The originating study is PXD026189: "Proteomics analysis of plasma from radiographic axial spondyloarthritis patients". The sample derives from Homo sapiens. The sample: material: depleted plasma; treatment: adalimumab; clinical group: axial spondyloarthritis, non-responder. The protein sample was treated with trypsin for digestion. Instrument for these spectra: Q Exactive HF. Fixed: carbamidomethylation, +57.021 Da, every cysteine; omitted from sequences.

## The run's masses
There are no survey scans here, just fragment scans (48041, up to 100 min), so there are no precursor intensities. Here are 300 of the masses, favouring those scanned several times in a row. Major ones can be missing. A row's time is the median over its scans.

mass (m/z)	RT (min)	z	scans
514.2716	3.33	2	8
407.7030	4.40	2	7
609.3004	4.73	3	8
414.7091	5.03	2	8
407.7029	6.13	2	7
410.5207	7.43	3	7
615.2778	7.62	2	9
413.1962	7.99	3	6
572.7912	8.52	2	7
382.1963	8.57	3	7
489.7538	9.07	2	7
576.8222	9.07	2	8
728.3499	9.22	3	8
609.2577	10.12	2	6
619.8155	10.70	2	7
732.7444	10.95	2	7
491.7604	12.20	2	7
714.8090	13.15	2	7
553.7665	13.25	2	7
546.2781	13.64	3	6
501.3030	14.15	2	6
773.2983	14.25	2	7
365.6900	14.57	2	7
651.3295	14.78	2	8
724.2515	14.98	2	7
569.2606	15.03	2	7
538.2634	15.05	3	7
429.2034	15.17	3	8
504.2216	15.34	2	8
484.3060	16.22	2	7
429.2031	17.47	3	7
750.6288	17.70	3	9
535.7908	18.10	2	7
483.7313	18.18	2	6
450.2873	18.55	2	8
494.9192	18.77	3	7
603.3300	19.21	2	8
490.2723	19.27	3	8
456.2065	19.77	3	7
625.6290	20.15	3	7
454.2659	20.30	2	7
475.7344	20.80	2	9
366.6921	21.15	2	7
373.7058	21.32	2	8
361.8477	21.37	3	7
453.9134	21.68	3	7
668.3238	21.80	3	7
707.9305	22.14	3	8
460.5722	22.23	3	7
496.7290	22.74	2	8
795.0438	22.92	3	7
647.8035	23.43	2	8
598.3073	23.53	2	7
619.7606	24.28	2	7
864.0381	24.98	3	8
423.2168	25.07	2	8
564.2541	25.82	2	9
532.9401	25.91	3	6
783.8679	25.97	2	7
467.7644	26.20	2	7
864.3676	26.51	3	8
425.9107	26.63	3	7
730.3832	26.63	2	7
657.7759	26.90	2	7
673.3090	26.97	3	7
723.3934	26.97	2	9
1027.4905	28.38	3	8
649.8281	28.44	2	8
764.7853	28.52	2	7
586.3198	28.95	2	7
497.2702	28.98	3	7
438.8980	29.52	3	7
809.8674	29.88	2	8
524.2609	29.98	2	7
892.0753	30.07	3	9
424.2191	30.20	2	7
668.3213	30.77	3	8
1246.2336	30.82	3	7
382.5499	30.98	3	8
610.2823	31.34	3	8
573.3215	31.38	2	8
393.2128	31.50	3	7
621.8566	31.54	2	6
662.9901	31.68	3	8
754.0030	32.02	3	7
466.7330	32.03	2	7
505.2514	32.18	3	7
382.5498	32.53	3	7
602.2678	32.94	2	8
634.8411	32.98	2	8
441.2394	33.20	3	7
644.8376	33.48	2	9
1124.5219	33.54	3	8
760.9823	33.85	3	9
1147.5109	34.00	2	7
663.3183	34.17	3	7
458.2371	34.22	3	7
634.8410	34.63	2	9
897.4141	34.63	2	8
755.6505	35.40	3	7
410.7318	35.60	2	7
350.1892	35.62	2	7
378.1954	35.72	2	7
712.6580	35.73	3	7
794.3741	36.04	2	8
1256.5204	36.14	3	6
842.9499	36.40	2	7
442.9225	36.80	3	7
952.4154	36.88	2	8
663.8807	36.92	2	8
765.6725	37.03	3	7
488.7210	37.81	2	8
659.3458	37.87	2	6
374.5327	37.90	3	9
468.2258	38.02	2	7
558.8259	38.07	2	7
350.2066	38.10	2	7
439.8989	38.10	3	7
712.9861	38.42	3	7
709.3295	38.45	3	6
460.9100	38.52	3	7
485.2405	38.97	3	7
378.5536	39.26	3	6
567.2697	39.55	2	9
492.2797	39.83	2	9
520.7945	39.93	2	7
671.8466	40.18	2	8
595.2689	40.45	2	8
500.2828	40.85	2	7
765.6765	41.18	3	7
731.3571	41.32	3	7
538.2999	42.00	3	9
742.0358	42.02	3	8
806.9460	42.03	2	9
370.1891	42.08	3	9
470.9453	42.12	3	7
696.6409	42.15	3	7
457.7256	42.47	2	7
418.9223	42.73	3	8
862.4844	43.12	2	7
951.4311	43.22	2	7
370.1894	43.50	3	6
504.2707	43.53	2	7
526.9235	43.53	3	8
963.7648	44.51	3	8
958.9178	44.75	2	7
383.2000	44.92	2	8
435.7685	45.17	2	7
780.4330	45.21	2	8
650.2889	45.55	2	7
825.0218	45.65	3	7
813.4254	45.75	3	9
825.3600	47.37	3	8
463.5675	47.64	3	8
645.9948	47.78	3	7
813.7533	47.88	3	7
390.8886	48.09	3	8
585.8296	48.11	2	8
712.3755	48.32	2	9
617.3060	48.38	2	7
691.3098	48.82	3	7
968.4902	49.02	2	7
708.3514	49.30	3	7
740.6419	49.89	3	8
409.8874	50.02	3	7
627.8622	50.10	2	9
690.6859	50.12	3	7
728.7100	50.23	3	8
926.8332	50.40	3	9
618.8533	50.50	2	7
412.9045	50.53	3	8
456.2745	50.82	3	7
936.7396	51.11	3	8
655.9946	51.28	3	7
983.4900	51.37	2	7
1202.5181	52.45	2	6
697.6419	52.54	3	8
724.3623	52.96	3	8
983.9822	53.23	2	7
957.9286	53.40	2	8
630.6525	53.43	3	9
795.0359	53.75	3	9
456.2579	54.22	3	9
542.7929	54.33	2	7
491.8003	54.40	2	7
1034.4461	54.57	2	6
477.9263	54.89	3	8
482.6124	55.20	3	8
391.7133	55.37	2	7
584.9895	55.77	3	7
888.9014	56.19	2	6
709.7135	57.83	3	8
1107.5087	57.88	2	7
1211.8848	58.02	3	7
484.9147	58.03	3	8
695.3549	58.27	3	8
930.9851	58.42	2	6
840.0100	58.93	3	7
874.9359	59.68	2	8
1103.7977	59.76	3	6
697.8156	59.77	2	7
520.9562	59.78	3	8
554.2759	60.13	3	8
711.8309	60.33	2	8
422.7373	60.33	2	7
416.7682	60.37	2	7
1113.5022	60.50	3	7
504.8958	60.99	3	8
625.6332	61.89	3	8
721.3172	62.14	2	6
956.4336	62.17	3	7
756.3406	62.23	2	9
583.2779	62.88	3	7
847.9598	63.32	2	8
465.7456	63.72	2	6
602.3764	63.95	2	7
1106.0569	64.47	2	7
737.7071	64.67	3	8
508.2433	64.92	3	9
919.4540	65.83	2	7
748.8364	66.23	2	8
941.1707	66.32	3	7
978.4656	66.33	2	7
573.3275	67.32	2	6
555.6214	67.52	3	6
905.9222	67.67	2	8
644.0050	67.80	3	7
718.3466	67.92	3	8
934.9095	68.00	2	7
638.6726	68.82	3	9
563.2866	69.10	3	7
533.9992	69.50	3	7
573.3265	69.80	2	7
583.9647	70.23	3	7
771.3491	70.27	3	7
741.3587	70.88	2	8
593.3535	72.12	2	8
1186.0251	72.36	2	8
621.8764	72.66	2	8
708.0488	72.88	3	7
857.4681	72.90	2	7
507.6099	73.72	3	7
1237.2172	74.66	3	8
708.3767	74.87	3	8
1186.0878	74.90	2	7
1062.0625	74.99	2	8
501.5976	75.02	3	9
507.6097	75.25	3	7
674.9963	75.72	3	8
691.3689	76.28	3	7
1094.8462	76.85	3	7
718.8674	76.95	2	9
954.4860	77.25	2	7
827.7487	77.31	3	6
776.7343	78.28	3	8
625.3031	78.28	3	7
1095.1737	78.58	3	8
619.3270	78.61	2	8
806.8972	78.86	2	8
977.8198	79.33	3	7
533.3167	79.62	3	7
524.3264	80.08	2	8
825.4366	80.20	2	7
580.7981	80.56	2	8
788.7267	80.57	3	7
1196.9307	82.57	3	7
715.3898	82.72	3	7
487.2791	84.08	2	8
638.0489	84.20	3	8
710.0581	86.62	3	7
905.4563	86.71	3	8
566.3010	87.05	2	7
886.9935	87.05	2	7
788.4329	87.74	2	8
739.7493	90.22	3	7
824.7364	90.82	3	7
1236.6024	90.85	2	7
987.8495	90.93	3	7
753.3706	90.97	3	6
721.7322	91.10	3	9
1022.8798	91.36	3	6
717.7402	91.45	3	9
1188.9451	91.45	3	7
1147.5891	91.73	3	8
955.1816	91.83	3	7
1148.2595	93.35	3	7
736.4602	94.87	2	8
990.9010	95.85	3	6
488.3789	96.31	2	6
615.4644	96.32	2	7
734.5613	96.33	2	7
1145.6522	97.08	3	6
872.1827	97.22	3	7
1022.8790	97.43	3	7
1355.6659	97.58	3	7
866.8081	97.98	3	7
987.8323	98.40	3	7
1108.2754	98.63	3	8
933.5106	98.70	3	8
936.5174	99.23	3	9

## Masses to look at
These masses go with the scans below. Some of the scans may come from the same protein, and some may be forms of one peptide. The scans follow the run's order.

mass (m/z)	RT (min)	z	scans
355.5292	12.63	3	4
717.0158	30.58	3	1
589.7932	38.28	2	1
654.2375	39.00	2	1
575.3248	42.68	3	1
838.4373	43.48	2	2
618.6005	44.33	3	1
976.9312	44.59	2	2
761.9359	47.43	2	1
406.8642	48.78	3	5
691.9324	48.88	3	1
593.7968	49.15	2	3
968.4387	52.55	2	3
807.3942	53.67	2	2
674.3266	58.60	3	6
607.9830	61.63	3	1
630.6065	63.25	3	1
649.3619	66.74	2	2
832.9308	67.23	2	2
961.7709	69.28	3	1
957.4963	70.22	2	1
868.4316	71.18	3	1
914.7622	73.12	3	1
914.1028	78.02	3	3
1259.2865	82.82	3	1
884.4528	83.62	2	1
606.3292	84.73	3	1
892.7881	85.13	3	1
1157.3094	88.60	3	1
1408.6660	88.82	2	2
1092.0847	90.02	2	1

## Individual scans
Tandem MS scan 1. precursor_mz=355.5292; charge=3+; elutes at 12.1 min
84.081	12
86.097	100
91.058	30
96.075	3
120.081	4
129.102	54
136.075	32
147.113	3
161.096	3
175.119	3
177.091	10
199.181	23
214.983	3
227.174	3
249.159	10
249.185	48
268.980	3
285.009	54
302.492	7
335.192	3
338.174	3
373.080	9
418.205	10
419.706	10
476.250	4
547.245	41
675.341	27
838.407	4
Peak annotations:
84.081: immonium K-NH3
86.097: immonium L/I
136.075: immonium Y
175.119: y1
199.181: a2
227.174: b2
338.174: y5++
418.205: y3
419.706: y6++
476.250: y7++
547.245: y4
675.341: y5
838.407: y6
Proposed peptide: IIYKENER [very high, 99%]

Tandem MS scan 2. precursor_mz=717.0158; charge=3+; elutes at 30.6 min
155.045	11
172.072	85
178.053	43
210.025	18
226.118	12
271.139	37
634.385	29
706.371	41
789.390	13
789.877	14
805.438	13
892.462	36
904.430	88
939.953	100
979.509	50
Peak annotations:
155.045: b2-NH3
172.072: b2
271.139: b3
979.509: y9
Proposed peptide: GNVQ[Deamidated]FFTTCIEAGALDYLK at M+1 [low, 55%] / GNVQFFTTCIEAGALDYLK at M+2 [very low, 5%] / other [low, 40%]
A deamidated peptide is hard to tell from a heavier isotope of the unmodified one.

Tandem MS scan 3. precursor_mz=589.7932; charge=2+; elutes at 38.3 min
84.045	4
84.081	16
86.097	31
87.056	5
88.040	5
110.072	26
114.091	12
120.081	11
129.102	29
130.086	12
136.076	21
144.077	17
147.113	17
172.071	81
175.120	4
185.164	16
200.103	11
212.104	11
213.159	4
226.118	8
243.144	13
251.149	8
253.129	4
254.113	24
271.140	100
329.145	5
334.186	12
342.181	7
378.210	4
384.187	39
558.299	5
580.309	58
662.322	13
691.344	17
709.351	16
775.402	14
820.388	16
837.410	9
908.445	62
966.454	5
Peak annotations:
84.045: immonium E-H2O
86.097: immonium L/I
87.056: a1
88.040: immonium D
110.072: immonium H
144.077: a2
172.071: b2
200.103: internal AQ
243.144: a3
251.149: internal HL
253.129: b3-H2O
254.113: b3-NH3
271.140: b3
329.145: internal AQE
334.186: internal PVH
342.181: b4
384.187: y3
580.309: y5
691.344: y6-H2O
709.351: y6
820.388: y7-NH3
837.410: y7
908.445: y8
Proposed peptide: NGVAQEPVHLD [very high, 99%]

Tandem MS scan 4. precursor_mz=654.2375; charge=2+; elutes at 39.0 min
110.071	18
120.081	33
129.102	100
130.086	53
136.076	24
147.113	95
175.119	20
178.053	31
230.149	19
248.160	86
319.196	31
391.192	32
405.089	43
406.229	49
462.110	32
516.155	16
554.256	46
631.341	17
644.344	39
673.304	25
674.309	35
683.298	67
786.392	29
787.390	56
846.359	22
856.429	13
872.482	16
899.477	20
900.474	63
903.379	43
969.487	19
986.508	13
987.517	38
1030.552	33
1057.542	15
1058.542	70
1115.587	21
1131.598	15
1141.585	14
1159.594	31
Peak annotations:
136.076: immonium Y
175.119: y1
391.192: y3
405.089: b3
462.110: b4
554.256: y4
683.298: y5
846.359: y6
903.379: y7
Proposed peptide: CN[Ammonia-loss]M[Oxidation]GYEYSER [high, 90%]

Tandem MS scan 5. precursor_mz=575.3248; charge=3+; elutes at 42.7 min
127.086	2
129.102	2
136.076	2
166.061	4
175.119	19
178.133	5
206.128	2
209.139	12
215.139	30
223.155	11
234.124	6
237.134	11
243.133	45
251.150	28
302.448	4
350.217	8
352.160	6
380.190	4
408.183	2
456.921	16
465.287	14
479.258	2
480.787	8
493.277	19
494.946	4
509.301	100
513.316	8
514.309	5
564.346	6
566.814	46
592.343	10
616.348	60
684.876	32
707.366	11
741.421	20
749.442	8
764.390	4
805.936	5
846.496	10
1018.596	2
Peak annotations:
175.119: y1
209.139: internal HV-CO
215.139: a2
223.155: internal LH-CO
237.134: internal HV
243.133: b2
251.150: internal LH
350.217: internal LHV
352.160: internal HVD
380.190: internal ELH
456.921: y12+++
479.258: internal ELHV
480.787: y8++
493.277: b4
509.301: y9++
513.316: y4
564.346: a5
566.814: y10++
592.343: b5
616.348: y11++
684.876: y12++
707.366: b6
741.421: y13++
749.442: y6-NH3
764.390: b7
805.936: y14++
846.496: y7-NH3
Proposed peptide: LELHVDGPPPRPQLR [very high, 99%]

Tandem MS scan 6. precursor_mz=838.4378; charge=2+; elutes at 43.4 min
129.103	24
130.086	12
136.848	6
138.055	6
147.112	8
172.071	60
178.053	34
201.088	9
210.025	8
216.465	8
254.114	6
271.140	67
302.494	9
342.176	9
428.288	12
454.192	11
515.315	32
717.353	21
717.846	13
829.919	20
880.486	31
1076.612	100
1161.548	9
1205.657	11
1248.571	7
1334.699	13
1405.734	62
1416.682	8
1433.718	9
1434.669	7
Against scan 3, the neutral mass is about 497.29 Da heavier. Shared peaks include that scan's b2, b3 and b4. Shifted by that mass: scan 3's y7 to 1334.699 (y12 here), y8 to 1405.734 (y13 here).
Peak annotations:
129.103: y1-H2O
130.086: y1-NH3
147.112: y1
172.071: b2
201.088: internal AQ[Deamidated]
254.114: b3-NH3
271.140: b3
342.176: b4
428.288: y4
454.192: b5-NH3
515.315: y5
829.919: precursor-NH3++
880.486: y8
1076.612: y10
1161.548: b11
1205.657: y11
1248.571: b12
1334.699: y12
1405.734: y13
1416.682: b14
Proposed peptide: NGVAQ[Deamidated]EPVHLDSPAIK [very high, 99%]

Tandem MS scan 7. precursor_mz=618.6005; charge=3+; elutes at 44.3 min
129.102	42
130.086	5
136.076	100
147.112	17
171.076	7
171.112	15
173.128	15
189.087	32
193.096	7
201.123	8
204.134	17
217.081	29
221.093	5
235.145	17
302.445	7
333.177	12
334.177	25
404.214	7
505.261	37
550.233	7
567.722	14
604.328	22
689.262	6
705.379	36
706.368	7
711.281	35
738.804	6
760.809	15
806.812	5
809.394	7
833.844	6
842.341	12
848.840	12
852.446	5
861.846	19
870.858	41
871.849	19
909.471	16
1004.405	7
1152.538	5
Peak annotations:
129.102: y1-H2O
130.086: y1-NH3
136.076: immonium Y
147.112: y1
171.076: internal TS-H2O
171.112: b2
173.128: internal VT-CO
189.087: internal TS
193.096: internal GY-CO
201.123: internal VT
204.134: y2
221.093: internal GY
334.177: b3
567.722: y11++
711.281: y14++
760.809: y15++
809.394: y8
833.844: y16-NH3++
842.341: y16++
861.846: y17-H2O++
870.858: y17++
Proposed peptide: LGYVTADGETSGSITCGK with a calcium ion in place of two protons (+37.947 Da); the site is not settled [low, 40%] / other [low, 60%]

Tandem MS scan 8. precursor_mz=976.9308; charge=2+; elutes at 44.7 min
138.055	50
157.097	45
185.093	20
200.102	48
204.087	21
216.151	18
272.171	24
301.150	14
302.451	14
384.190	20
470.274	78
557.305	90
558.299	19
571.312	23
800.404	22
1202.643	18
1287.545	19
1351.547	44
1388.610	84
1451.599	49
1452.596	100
Peak annotations:
157.097: internal SP-CO
185.093: internal SP
200.102: b2
272.171: y2
301.150: b3
384.190: b4-H2O
470.274: y4
557.305: y5
800.404: y7
1287.545: y11-CH4SO
1351.547: y11
1452.596: y12
Proposed peptide: AQTTVTCM[Oxidation]EN[Deamidated]GWSPTPR [low, 40%] / other [low, 60%]

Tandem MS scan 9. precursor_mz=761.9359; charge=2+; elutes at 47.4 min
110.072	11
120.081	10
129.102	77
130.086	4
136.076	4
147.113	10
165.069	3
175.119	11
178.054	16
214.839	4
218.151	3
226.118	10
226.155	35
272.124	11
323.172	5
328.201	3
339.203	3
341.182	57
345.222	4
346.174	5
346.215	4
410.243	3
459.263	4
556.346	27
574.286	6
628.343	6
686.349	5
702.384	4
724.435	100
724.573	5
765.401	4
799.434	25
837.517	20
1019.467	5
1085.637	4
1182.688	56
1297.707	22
Peak annotations:
120.081: immonium F
129.102: y1-H2O
130.086: y1-NH3
147.113: y1
218.151: y2
226.155: b2
323.172: b3-H2O
339.203: internal PIQ
341.182: b3
346.174: internal PTF
459.263: internal PTFI
556.346: y5
686.349: b6
724.435: y7
799.434: b7
837.517: y8
1085.637: y10
1182.688: y11
1297.707: y12
Proposed peptide: PKDPTFIPAPIQAK [very high, 99%]

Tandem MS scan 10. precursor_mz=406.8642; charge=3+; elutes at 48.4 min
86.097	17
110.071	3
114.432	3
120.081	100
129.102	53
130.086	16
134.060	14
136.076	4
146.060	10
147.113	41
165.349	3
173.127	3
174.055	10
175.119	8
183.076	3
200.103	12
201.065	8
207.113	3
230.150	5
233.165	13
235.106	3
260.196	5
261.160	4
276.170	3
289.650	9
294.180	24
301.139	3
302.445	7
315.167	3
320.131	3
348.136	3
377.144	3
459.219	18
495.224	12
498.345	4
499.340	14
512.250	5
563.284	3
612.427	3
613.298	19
Peak annotations:
120.081: immonium F
129.102: y1-H2O
130.086: y1-NH3
147.113: y1
230.150: b2
276.170: y2-H2O
294.180: y2
377.144: internal NDF
459.219: b4
495.224: y7++
512.250: y3
613.298: y4
Proposed peptide: TKNDFTW[Dioxidation]FK [high, 90%]

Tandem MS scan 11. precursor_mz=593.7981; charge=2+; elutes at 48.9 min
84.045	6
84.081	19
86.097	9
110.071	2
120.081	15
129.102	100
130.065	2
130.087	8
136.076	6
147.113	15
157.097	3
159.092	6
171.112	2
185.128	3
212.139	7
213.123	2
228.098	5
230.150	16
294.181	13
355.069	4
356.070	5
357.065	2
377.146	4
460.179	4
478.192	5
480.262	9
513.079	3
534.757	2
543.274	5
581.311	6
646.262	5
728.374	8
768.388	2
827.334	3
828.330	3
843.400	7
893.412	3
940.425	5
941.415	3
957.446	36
Compared with scan 10, this peptide measures about 31.99 Da lighter. Shared peaks include scan 10's b2, y1 and y2. Moved by the same mass: that scan's y3 to 480.262, y4 to 581.311.
Peak annotations:
84.081: immonium K-NH3
120.081: immonium F
129.102: y1-H2O
130.087: y1-NH3
147.113: y1
159.092: immonium W
212.139: b2-H2O
213.123: b2-NH3
230.150: b2
294.181: y2
377.146: internal NDF
478.192: internal NDFT
480.262: y3
534.757: y8-NH3++
543.274: y8++
581.311: y4
728.374: y5
843.400: y6
893.412: b7
940.425: y7-NH3
957.446: y7
Proposed peptide: TKNDFTWFK [very high, 99%]

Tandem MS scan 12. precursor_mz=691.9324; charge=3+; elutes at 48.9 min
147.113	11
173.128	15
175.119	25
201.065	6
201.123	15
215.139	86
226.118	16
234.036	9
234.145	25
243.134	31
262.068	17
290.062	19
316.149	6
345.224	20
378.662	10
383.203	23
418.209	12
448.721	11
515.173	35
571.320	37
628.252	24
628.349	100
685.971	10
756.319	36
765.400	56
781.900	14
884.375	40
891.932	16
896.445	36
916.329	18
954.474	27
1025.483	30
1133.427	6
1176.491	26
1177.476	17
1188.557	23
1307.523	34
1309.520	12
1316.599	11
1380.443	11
Peak annotations:
147.113: y1
215.139: a2
234.145: y2
243.134: b2
418.209: y3-H2O
916.329: y15++
Proposed peptide: IEGDEEM[Oxidation]HCSDDGFW[Oxidation]SK [very low, 35%] / other [moderate, 65%]

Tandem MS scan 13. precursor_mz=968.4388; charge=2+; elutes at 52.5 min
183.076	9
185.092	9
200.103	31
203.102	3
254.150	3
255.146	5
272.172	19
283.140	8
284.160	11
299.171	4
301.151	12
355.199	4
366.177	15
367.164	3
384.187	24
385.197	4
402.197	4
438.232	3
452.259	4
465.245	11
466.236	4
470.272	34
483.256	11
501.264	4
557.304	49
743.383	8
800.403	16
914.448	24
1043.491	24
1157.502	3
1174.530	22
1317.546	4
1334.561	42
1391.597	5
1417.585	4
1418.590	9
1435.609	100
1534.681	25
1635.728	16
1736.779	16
Peak annotations:
183.076: b2-NH3
185.092: internal SP
200.103: b2
203.102: internal TT
255.146: y2-NH3
272.172: y2
283.140: b3-H2O
301.151: b3
384.187: b4-H2O
402.197: b4
452.259: y4-H2O
470.272: y4
483.256: b5-H2O
501.264: b5
557.304: y5
743.383: y6
800.403: y7
914.448: y8
1043.491: y9
1157.502: y10-NH3
1174.530: y10
1317.546: y11-NH3
1334.561: y11
1418.590: y12-NH3
1435.609: y12
1534.681: y13
1635.728: y14
1736.779: y15
Proposed peptide: AQTTVTCMENGWSPTPR [very high, 99%]

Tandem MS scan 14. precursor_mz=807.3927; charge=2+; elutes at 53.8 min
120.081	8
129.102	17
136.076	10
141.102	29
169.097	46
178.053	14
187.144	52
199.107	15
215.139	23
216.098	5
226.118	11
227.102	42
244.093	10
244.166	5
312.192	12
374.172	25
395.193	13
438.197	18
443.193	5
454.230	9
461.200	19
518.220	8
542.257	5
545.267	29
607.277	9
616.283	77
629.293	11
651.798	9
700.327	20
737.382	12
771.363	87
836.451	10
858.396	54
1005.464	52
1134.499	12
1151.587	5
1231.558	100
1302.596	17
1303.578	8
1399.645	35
Peak annotations:
120.081: immonium F
141.102: internal PA-CO
169.097: internal PA
187.144: a2
199.107: internal PE-CO
215.139: b2
227.102: internal PE
312.192: b3
374.172: internal PEF
395.193: internal PAPE
461.200: internal PEFS
542.257: internal PAPEF
545.267: y5
607.277: y11-H2O++
616.283: y11++
629.293: internal PAPEFS
651.798: y12++
700.327: y13++
771.363: y7
858.396: y8
1005.464: y9
1134.499: y10
1231.558: y11
1302.596: y12
1399.645: y13
Proposed peptide: TLPAPEFSPEPESGR [very high, 99%]

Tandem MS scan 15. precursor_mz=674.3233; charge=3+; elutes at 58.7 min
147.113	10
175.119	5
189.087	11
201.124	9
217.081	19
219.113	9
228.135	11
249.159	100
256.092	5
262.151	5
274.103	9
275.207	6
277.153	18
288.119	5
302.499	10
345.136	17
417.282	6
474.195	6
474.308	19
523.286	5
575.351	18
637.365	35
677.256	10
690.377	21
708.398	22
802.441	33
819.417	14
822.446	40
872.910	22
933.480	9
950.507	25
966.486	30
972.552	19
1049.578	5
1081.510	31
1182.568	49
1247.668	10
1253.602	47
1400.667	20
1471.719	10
Peak annotations:
147.113: y1
189.087: internal SE-CO
217.081: internal SE
219.113: internal AF
249.159: a2
256.092: internal GSE-H2O
274.103: internal GSE
275.207: y2
277.153: b2
288.119: internal SEA
417.282: y4
575.351: y6
690.377: y7
819.417: y8
872.910: y17++
966.486: y9
1081.510: y10
1182.568: y11
1253.602: y12
1400.667: y13
1471.719: y14
Proposed peptide: LYGSEAFATDFQ[Deamidated]DSAAAKK [very high, 99%]

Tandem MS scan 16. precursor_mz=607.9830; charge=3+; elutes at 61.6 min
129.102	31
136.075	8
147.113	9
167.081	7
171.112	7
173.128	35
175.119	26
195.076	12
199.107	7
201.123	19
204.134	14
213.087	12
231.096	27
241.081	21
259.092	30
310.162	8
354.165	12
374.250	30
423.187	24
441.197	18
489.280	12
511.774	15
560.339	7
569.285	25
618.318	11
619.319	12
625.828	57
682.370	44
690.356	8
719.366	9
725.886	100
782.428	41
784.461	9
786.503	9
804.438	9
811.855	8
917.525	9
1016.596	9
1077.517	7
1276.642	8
Peak annotations:
173.128: internal LS-CO
175.119: y1
201.123: internal LS
231.096: a2
241.081: b2-H2O
259.092: b2
354.165: b3-H2O
374.250: y3
441.197: b4-H2O
489.280: y4
511.774: y8++
569.285: y9++
618.318: y5
625.828: y10++
682.370: y11++
719.366: y6
725.886: y12++
782.428: y13++
Proposed peptide: EQ[Deamidated]LSLLDRFTEDAKR [high, 95%]

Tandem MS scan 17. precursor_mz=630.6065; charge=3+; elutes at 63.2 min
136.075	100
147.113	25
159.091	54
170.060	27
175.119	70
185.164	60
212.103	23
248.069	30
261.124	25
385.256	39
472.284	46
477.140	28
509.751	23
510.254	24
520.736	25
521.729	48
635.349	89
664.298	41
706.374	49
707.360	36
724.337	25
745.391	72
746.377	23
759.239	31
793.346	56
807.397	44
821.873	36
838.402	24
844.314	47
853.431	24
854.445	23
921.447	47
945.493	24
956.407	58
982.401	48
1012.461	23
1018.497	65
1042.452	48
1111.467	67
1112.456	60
Peak annotations:
136.075: immonium Y
175.119: y1
248.069: b2
385.256: y3
472.284: y4
509.751: y9++
510.254: y9++ 13C
635.349: y5
759.239: b6
807.397: y7
821.873: y14++
921.447: y8
1018.497: y9
Proposed peptide: SCDNPYIPNGDYSPLR with a sodium ion in place of a proton (+21.982 Da) (unlocalised) [high, 90%]

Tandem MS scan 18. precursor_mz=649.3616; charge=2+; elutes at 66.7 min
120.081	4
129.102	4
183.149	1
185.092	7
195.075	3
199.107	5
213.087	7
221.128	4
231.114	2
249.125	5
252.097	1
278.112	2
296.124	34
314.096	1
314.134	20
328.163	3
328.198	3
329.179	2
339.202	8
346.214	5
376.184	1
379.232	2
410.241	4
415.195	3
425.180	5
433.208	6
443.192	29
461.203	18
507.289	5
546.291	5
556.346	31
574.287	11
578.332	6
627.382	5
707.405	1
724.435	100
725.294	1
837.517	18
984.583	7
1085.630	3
Against scan 9, the neutral mass is about 225.15 Da lighter. The peaks in common include that scan's y5, y7, y8 and y10. Shifted by that mass: scan 9's b6 to 461.203 (b4 here), b7 to 574.287 (b5 here).
Peak annotations:
120.081: immonium F
129.102: y1-H2O
185.092: a2
195.075: b2-H2O
199.107: internal PT
213.087: b2
221.128: internal TF-CO
231.114: internal TF-H2O
249.125: internal TF
296.124: b3-H2O
314.134: b3
328.198: y3-H2O
329.179: y3-NH3
339.202: internal PIQ
379.232: internal IPAP
410.241: internal APIQ
433.208: a4
443.192: b4-H2O
461.203: b4
507.289: internal PAPIQ
546.291: a5
556.346: y5
574.287: b5
578.332: internal PAPIQA
627.382: y6
707.405: y7-NH3
724.435: y7
837.517: y8
984.583: y9
1085.630: y10
Proposed peptide: DPTFIPAPIQAK [very high, 99%]

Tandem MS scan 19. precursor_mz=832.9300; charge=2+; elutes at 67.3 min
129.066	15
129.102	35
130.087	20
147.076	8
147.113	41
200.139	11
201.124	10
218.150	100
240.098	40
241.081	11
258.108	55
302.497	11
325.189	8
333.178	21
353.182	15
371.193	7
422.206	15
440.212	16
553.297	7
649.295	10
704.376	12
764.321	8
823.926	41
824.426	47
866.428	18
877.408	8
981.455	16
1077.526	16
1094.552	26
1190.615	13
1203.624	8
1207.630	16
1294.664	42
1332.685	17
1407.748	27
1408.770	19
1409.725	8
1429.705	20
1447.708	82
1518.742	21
Peak annotations:
129.102: y1-H2O
130.087: y1-NH3
147.113: y1
200.139: y2-H2O
201.124: y2-NH3
218.150: y2
240.098: b2-H2O
241.081: b2-NH3
258.108: b2
333.178: y3
353.182: b3-H2O
371.193: b3
440.212: b4-H2O
553.297: b5-H2O
704.376: y12++
823.926: precursor-H2O++
824.426: precursor-H2O++ 13C
866.428: y7
981.455: y8
1077.526: y9-NH3
1094.552: y9
1190.615: y10-NH3
1207.630: y10
1294.664: y11
1332.685: b11
1407.748: y12
1429.705: b12-H2O
1447.708: b12
1518.742: b13
Proposed peptide: EQLSLLDRFTEDAK [very high, 99%]

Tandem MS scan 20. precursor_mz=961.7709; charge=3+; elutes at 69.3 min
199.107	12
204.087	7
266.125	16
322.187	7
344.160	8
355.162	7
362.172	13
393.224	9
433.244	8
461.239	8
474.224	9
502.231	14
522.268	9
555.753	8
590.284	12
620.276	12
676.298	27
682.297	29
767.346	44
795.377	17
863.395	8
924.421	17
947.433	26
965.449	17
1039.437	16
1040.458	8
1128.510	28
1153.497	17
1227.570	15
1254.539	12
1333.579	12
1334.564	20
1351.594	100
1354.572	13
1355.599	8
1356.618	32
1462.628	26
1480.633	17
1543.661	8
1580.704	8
Peak annotations:
676.298: y13++
863.395: y9
947.433: y18++
1333.579: y13-H2O
1334.564: y13-NH3
1351.594: y13
1356.618: y25++
1462.628: y14-H2O
1480.633: y14
Proposed peptide: NGEVWTFGVNNKGQ[Deamidated]CGRDTGAMNQGGK [very low, 30%] / NGEVWTFGVNN[Deamidated]KGQCGRDTGAMNQGGK [very low, 10%] / NGEVWTFGVN[Deamidated]NKGQCGRDTGAMNQGGK [very low, 10%] / NGEVWTFGVNNKGQCGRDTGAMNQGGK at M+1 [very low, 5%] / other [low, 45%]

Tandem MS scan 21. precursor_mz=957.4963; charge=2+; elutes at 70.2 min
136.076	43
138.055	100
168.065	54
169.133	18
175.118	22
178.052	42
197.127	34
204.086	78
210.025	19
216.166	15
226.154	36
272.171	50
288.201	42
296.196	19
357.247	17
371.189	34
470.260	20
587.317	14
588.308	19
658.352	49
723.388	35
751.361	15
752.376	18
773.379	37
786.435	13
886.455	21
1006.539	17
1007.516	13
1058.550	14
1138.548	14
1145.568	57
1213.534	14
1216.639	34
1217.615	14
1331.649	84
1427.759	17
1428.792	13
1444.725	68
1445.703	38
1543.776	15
Peak annotations:
169.133: internal PV-CO
175.118: y1
197.127: internal PV
288.201: y2
296.196: internal PVV
371.189: b4
470.260: b5
587.317: y5
658.352: y6
773.379: y7
886.455: y8
1058.550: y10
1145.568: y11
1216.639: y12
1331.649: y13
1444.725: y14
1543.776: y15
Proposed peptide: SSPVVIDASTAIDAPSN[Deamidated]LR [very high, 98%]

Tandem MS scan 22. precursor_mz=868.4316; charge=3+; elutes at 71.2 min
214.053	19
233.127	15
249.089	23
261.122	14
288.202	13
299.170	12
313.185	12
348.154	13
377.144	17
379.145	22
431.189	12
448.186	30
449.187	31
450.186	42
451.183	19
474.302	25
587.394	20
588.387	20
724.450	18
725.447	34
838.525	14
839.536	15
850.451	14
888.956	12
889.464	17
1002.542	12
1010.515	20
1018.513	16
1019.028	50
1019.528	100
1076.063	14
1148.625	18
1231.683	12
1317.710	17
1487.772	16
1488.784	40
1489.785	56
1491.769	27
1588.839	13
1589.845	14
Peak annotations: no ion series assigned
Proposed peptide: no reliable match

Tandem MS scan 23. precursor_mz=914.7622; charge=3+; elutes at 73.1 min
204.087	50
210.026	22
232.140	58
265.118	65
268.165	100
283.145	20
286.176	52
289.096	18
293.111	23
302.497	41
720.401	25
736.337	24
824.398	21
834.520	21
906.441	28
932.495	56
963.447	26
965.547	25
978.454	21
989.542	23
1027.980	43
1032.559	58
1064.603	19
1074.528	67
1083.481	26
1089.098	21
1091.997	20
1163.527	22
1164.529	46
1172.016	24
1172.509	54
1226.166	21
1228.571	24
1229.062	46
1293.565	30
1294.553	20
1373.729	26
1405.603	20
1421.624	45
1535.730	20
Peak annotations:
232.140: y2
268.165: b3-H2O
286.176: b3
289.096: internal CQ
736.337: y6
824.398: y14++
963.447: y16++
978.454: y8
1027.980: y17++
1083.481: y18-NH3++
1091.997: y18++
1164.529: y10
1172.016: y19++
1172.509: y19++ 13C
1228.571: y20++
1229.062: y20++ 13C
1293.565: y11
1421.624: y12
Proposed peptide: VSVLCQEN[Deamidated]YLIQEGEEITCKDGR at M+1 [high, 90%]

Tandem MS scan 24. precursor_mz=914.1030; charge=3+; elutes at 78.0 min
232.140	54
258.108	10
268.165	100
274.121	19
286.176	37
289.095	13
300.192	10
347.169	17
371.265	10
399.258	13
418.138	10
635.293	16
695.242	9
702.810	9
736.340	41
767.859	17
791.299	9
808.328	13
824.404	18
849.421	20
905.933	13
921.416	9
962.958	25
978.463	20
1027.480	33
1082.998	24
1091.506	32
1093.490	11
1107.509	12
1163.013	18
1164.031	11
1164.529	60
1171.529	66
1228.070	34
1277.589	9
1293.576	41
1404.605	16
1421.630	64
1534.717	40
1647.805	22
Peak annotations:
232.140: y2
258.108: internal QE
268.165: b3-H2O
274.121: internal LC
286.176: b3
289.095: internal CQ
300.192: internal SVL
347.169: y3
371.265: a4
399.258: b4
418.138: internal CQE
635.293: y5
702.810: y12-NH3++
736.340: y6
767.859: y13++
824.404: y14++
849.421: y7
905.933: y15++
962.958: y16++
978.463: y8
1027.480: y17++
1082.998: y18-NH3++
1091.506: y18++
1093.490: b9
1107.509: y9
1163.013: y19-NH3++
1164.529: y10
1171.529: y19++
1228.070: y20++
1277.589: y21++
1293.576: y11
1404.605: y12-NH3
1421.630: y12
1534.717: y13
1647.805: y14
Proposed peptide: VSVLCQENYLIQEGEEITCKDGR [very high, 99%]

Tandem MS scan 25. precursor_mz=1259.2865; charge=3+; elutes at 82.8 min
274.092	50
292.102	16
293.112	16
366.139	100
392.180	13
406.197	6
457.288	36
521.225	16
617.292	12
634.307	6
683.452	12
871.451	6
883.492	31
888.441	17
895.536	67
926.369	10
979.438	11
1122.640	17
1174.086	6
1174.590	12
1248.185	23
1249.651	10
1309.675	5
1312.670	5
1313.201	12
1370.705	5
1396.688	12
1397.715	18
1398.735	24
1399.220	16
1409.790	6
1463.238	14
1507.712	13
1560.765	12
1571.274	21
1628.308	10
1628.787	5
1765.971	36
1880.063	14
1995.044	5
Peak annotations:
293.112: internal EY
392.180: b3
406.197: internal YEL
457.288: y4
521.225: b4
617.292: internal PQYLD
634.307: b5
683.452: y6
883.492: y17++
895.536: y8
979.438: b8
1248.185: y23++
1398.735: y26++
1409.790: y13
1463.238: y27++
1571.274: y29++
1765.971: y17
Proposed peptide: VEYELSEEGDEPQYLDLPSTATSVNIPDLLPGRK at M+1 [moderate, 80%] / other [very low, 20%]

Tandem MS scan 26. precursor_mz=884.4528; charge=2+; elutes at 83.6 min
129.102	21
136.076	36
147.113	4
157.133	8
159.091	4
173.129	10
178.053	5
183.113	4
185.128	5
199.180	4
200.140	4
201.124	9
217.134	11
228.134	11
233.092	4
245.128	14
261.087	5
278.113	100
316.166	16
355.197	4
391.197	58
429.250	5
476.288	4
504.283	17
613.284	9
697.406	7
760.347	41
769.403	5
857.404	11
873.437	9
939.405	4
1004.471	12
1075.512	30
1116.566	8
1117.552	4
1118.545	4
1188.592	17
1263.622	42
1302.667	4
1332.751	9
Peak annotations: no ion series assigned
Proposed peptide: no reliable match

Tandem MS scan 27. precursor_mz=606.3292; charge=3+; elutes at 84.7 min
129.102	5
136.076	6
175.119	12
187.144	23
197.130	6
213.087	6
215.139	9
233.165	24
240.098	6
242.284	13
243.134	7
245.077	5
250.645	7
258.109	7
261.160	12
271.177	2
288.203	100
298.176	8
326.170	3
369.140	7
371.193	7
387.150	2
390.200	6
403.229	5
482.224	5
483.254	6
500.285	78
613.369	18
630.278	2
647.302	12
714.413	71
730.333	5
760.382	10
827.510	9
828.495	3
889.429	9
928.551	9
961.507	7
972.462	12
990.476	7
Peak annotations:
175.119: y1
187.144: internal TI-CO
197.130: internal TI-H2O
213.087: internal PD
215.139: internal TI
233.165: a2
240.098: internal EQ-H2O
243.134: internal LE
250.645: y4++
258.109: internal EQ
261.160: b2
271.177: y2-NH3
288.203: y2
326.170: internal IPD
369.140: internal EQE-H2O
371.193: internal LEQ
387.150: internal EQE
390.200: b3
403.229: y3
483.254: y4-NH3
500.285: y4
613.369: y5
630.278: b5-NH3
647.302: b5
714.413: y6
760.382: b6
889.429: b7
928.551: y8
972.462: b8-H2O
990.476: b8
Proposed peptide: FLEQELETITIPDLR [very high, 99%]

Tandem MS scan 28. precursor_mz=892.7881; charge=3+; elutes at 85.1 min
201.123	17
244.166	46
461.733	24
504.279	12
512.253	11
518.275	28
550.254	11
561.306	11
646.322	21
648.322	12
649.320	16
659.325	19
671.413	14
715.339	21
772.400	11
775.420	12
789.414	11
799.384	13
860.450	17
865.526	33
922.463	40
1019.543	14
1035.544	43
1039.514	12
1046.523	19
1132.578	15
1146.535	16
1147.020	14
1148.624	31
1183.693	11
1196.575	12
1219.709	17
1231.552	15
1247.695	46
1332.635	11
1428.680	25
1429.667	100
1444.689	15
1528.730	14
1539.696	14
Peak annotations:
461.733: b7++
512.253: y4
518.275: b8++
550.254: y9-NH3++
659.325: y5
715.339: y12++
772.400: y6
775.420: b6
922.463: b7
1035.544: b8
1148.624: b9
1183.693: b10-CH4SO
1231.552: y10
1247.695: b10
1332.635: y11
1429.667: y12
1528.730: y13
Proposed peptide: FNRPFLM[Oxidation]IIVPTDTQN[Deamidated]IFFMSK [low, 45%] / FNRPFLM[Oxidation]IIVPTDTQ[Deamidated]NIFFMSK [low, 45%] / other [very low, 10%]
Positional isomers that this scan does not fully resolve.

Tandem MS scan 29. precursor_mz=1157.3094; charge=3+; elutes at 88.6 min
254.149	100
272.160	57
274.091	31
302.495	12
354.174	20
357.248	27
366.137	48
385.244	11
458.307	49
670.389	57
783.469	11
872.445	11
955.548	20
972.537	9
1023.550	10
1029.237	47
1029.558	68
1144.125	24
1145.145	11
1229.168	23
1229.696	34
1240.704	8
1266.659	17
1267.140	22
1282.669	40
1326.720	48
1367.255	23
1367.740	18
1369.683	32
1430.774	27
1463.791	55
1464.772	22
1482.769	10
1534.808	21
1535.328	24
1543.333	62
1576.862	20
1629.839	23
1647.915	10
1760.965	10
Peak annotations:
254.149: b3-H2O
272.160: b3
354.174: internal PQGA
357.248: a4
385.244: b4
458.307: y4
670.389: y6
783.469: y7
955.548: y9
1144.125: y22++
1326.720: y13
1430.774: y28++
1463.791: y14
1464.772: b15-H2O
1482.769: b15
1534.808: y30-NH3++
1535.328: b31++
1543.333: y30++
1576.862: y15
1647.915: y16
Proposed peptide: LSALPQGAFQGLGELQVLALHSNGLTALPDGLLR [high, 90%]

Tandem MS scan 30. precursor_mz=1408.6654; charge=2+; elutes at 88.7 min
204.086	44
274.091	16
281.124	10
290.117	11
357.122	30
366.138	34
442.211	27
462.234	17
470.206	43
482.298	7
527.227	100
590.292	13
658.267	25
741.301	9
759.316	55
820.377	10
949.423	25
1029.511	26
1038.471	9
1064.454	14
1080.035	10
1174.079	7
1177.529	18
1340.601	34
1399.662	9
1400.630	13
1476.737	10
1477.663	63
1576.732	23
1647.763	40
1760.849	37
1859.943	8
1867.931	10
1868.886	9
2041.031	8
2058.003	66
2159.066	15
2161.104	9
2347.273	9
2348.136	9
Peak annotations:
820.377: y7
949.423: y8
1399.662: precursor-H2O++
1867.931: b19
Proposed peptide: LSPQTGTPGTTAVSSNRDPEDDGCLLK [low, 55%] / other [low, 45%]

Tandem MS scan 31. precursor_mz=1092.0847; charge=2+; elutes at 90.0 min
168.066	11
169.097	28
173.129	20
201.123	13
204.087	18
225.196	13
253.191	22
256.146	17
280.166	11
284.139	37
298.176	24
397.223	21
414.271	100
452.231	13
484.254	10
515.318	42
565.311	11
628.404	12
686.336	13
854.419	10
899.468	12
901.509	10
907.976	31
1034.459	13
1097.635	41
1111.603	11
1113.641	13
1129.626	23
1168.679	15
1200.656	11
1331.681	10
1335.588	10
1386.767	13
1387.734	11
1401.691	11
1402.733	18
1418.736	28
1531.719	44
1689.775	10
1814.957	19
Peak annotations:
169.097: internal PA
173.129: a2
201.123: b2
280.166: b3-H2O
298.176: b3
414.271: y4
484.254: internal APW[Oxidation]L
515.318: y5
628.404: y6
899.468: y16-NH3++
901.509: y8
907.976: y16++
1097.635: y10
1168.679: y11
1402.733: y13
1814.957: y16
Proposed peptide: SLPAPW[Oxidation]LSM[Oxidation]APVSWITPGLK [moderate, 65%] / SLPAP[Oxidation]WLSM[Oxidation]APVSWITPGLK [very low, 5%] / other [very low, 30%]
Positional isomers that this scan does not fully resolve.

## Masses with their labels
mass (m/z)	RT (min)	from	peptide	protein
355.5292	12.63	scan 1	IIYKENER	CFH
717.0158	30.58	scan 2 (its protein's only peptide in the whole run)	GNVQ[Deamidated]FFTTCIEAGALDYLK at M+1 (uncertain)	XIRP2, if the peptide is right (rests on one peptide)
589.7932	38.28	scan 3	NGVAQEPVHLD	A1BG
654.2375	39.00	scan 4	CN[Ammonia-loss]M[Oxidation]GYEYSER	CFH
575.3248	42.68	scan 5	LELHVDGPPPRPQLR	A1BG
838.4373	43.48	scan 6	NGVAQ[Deamidated]EPVHLDSPAIK	A1BG
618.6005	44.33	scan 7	LGYVTADGETSGSITCGK with a calcium ion in place of two protons (+37.947 Da); the site is not settled (only a guess)	CFH, if the peptide is right
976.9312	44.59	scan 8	AQTTVTCM[Oxidation]EN[Deamidated]GWSPTPR (only a guess)	CFH, if the peptide is right
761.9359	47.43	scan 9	PKDPTFIPAPIQAK	AGT
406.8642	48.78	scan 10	TKNDFTW[Dioxidation]FK	CFH
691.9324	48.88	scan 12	IEGDEEM[Oxidation]HCSDDGFW[Oxidation]SK (only a guess)	CFH, if the peptide is right
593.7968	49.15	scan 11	TKNDFTWFK	CFH
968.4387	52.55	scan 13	AQTTVTCMENGWSPTPR	CFH
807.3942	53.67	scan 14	TLPAPEFSPEPESGR	A1BG
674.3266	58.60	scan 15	LYGSEAFATDFQ[Deamidated]DSAAAKK	SERPINA3
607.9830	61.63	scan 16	EQ[Deamidated]LSLLDRFTEDAKR	SERPINA3
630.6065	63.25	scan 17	SCDNPYIPNGDYSPLR with a sodium ion in place of a proton (+21.982 Da) (unlocalised)	CFH
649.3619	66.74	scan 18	DPTFIPAPIQAK	AGT
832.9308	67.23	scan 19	EQLSLLDRFTEDAK	SERPINA3
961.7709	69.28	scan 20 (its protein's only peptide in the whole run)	NGEVWTFGVNNKGQ[Deamidated]CGRDTGAMNQGGK (only a guess)	MYCBP2, if the peptide is right (rests on one peptide)
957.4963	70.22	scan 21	SSPVVIDASTAIDAPSN[Deamidated]LR	FN1
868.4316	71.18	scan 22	no label	-
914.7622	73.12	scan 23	VSVLCQEN[Deamidated]YLIQEGEEITCKDGR at M+1	CFH
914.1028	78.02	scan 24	VSVLCQENYLIQEGEEITCKDGR	CFH
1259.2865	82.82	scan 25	VEYELSEEGDEPQYLDLPSTATSVNIPDLLPGRK at M+1 (uncertain)	FN1, if the peptide is right
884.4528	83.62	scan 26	no label	-
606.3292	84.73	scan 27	FLEQELETITIPDLR	PLTP
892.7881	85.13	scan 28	FNRPFLM[Oxidation]IIVPTDTQN[Deamidated]IFFMSK (site uncertain)	SERPINA3
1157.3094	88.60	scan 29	LSALPQGAFQGLGELQVLALHSNGLTALPDGLLR	GP5
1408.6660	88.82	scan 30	LSPQTGTPGTTAVSSNRDPEDDGCLLK (uncertain)	-
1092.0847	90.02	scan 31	SLPAPW[Oxidation]LSM[Oxidation]APVSWITPGLK (uncertain)	A1BG, if the peptide is right

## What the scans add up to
- Scans 1, 4, 10, 11, 13, 17, 23 and 24: 6 peptides of Complement factor H (CFH, P08603). These scans cover residues 225-232, 237-246, 266-281, 425-441, 519-527 and 835-857 of its 1231 residues. Scans 7, 8 and 12 may belong here too.
- Scans 3, 5, 6 and 14: 4 peptides of Alpha-1B-glycoprotein (A1BG, P04217). These scans cover residues 63-78, 305-319 and 392-406 of its 495 residues. Scan 31 may belong here too.
- Scans 9 and 18: 2 peptides of Angiotensinogen (AGT, P01019). These scans cover residues 53-66 of its 476 residues.
- Scans 15, 16, 19 and 28: 4 peptides of Alpha-1-antichymotrypsin (SERPINA3, P01011). These scans cover residues 145-178 and 395-416 of its 423 residues.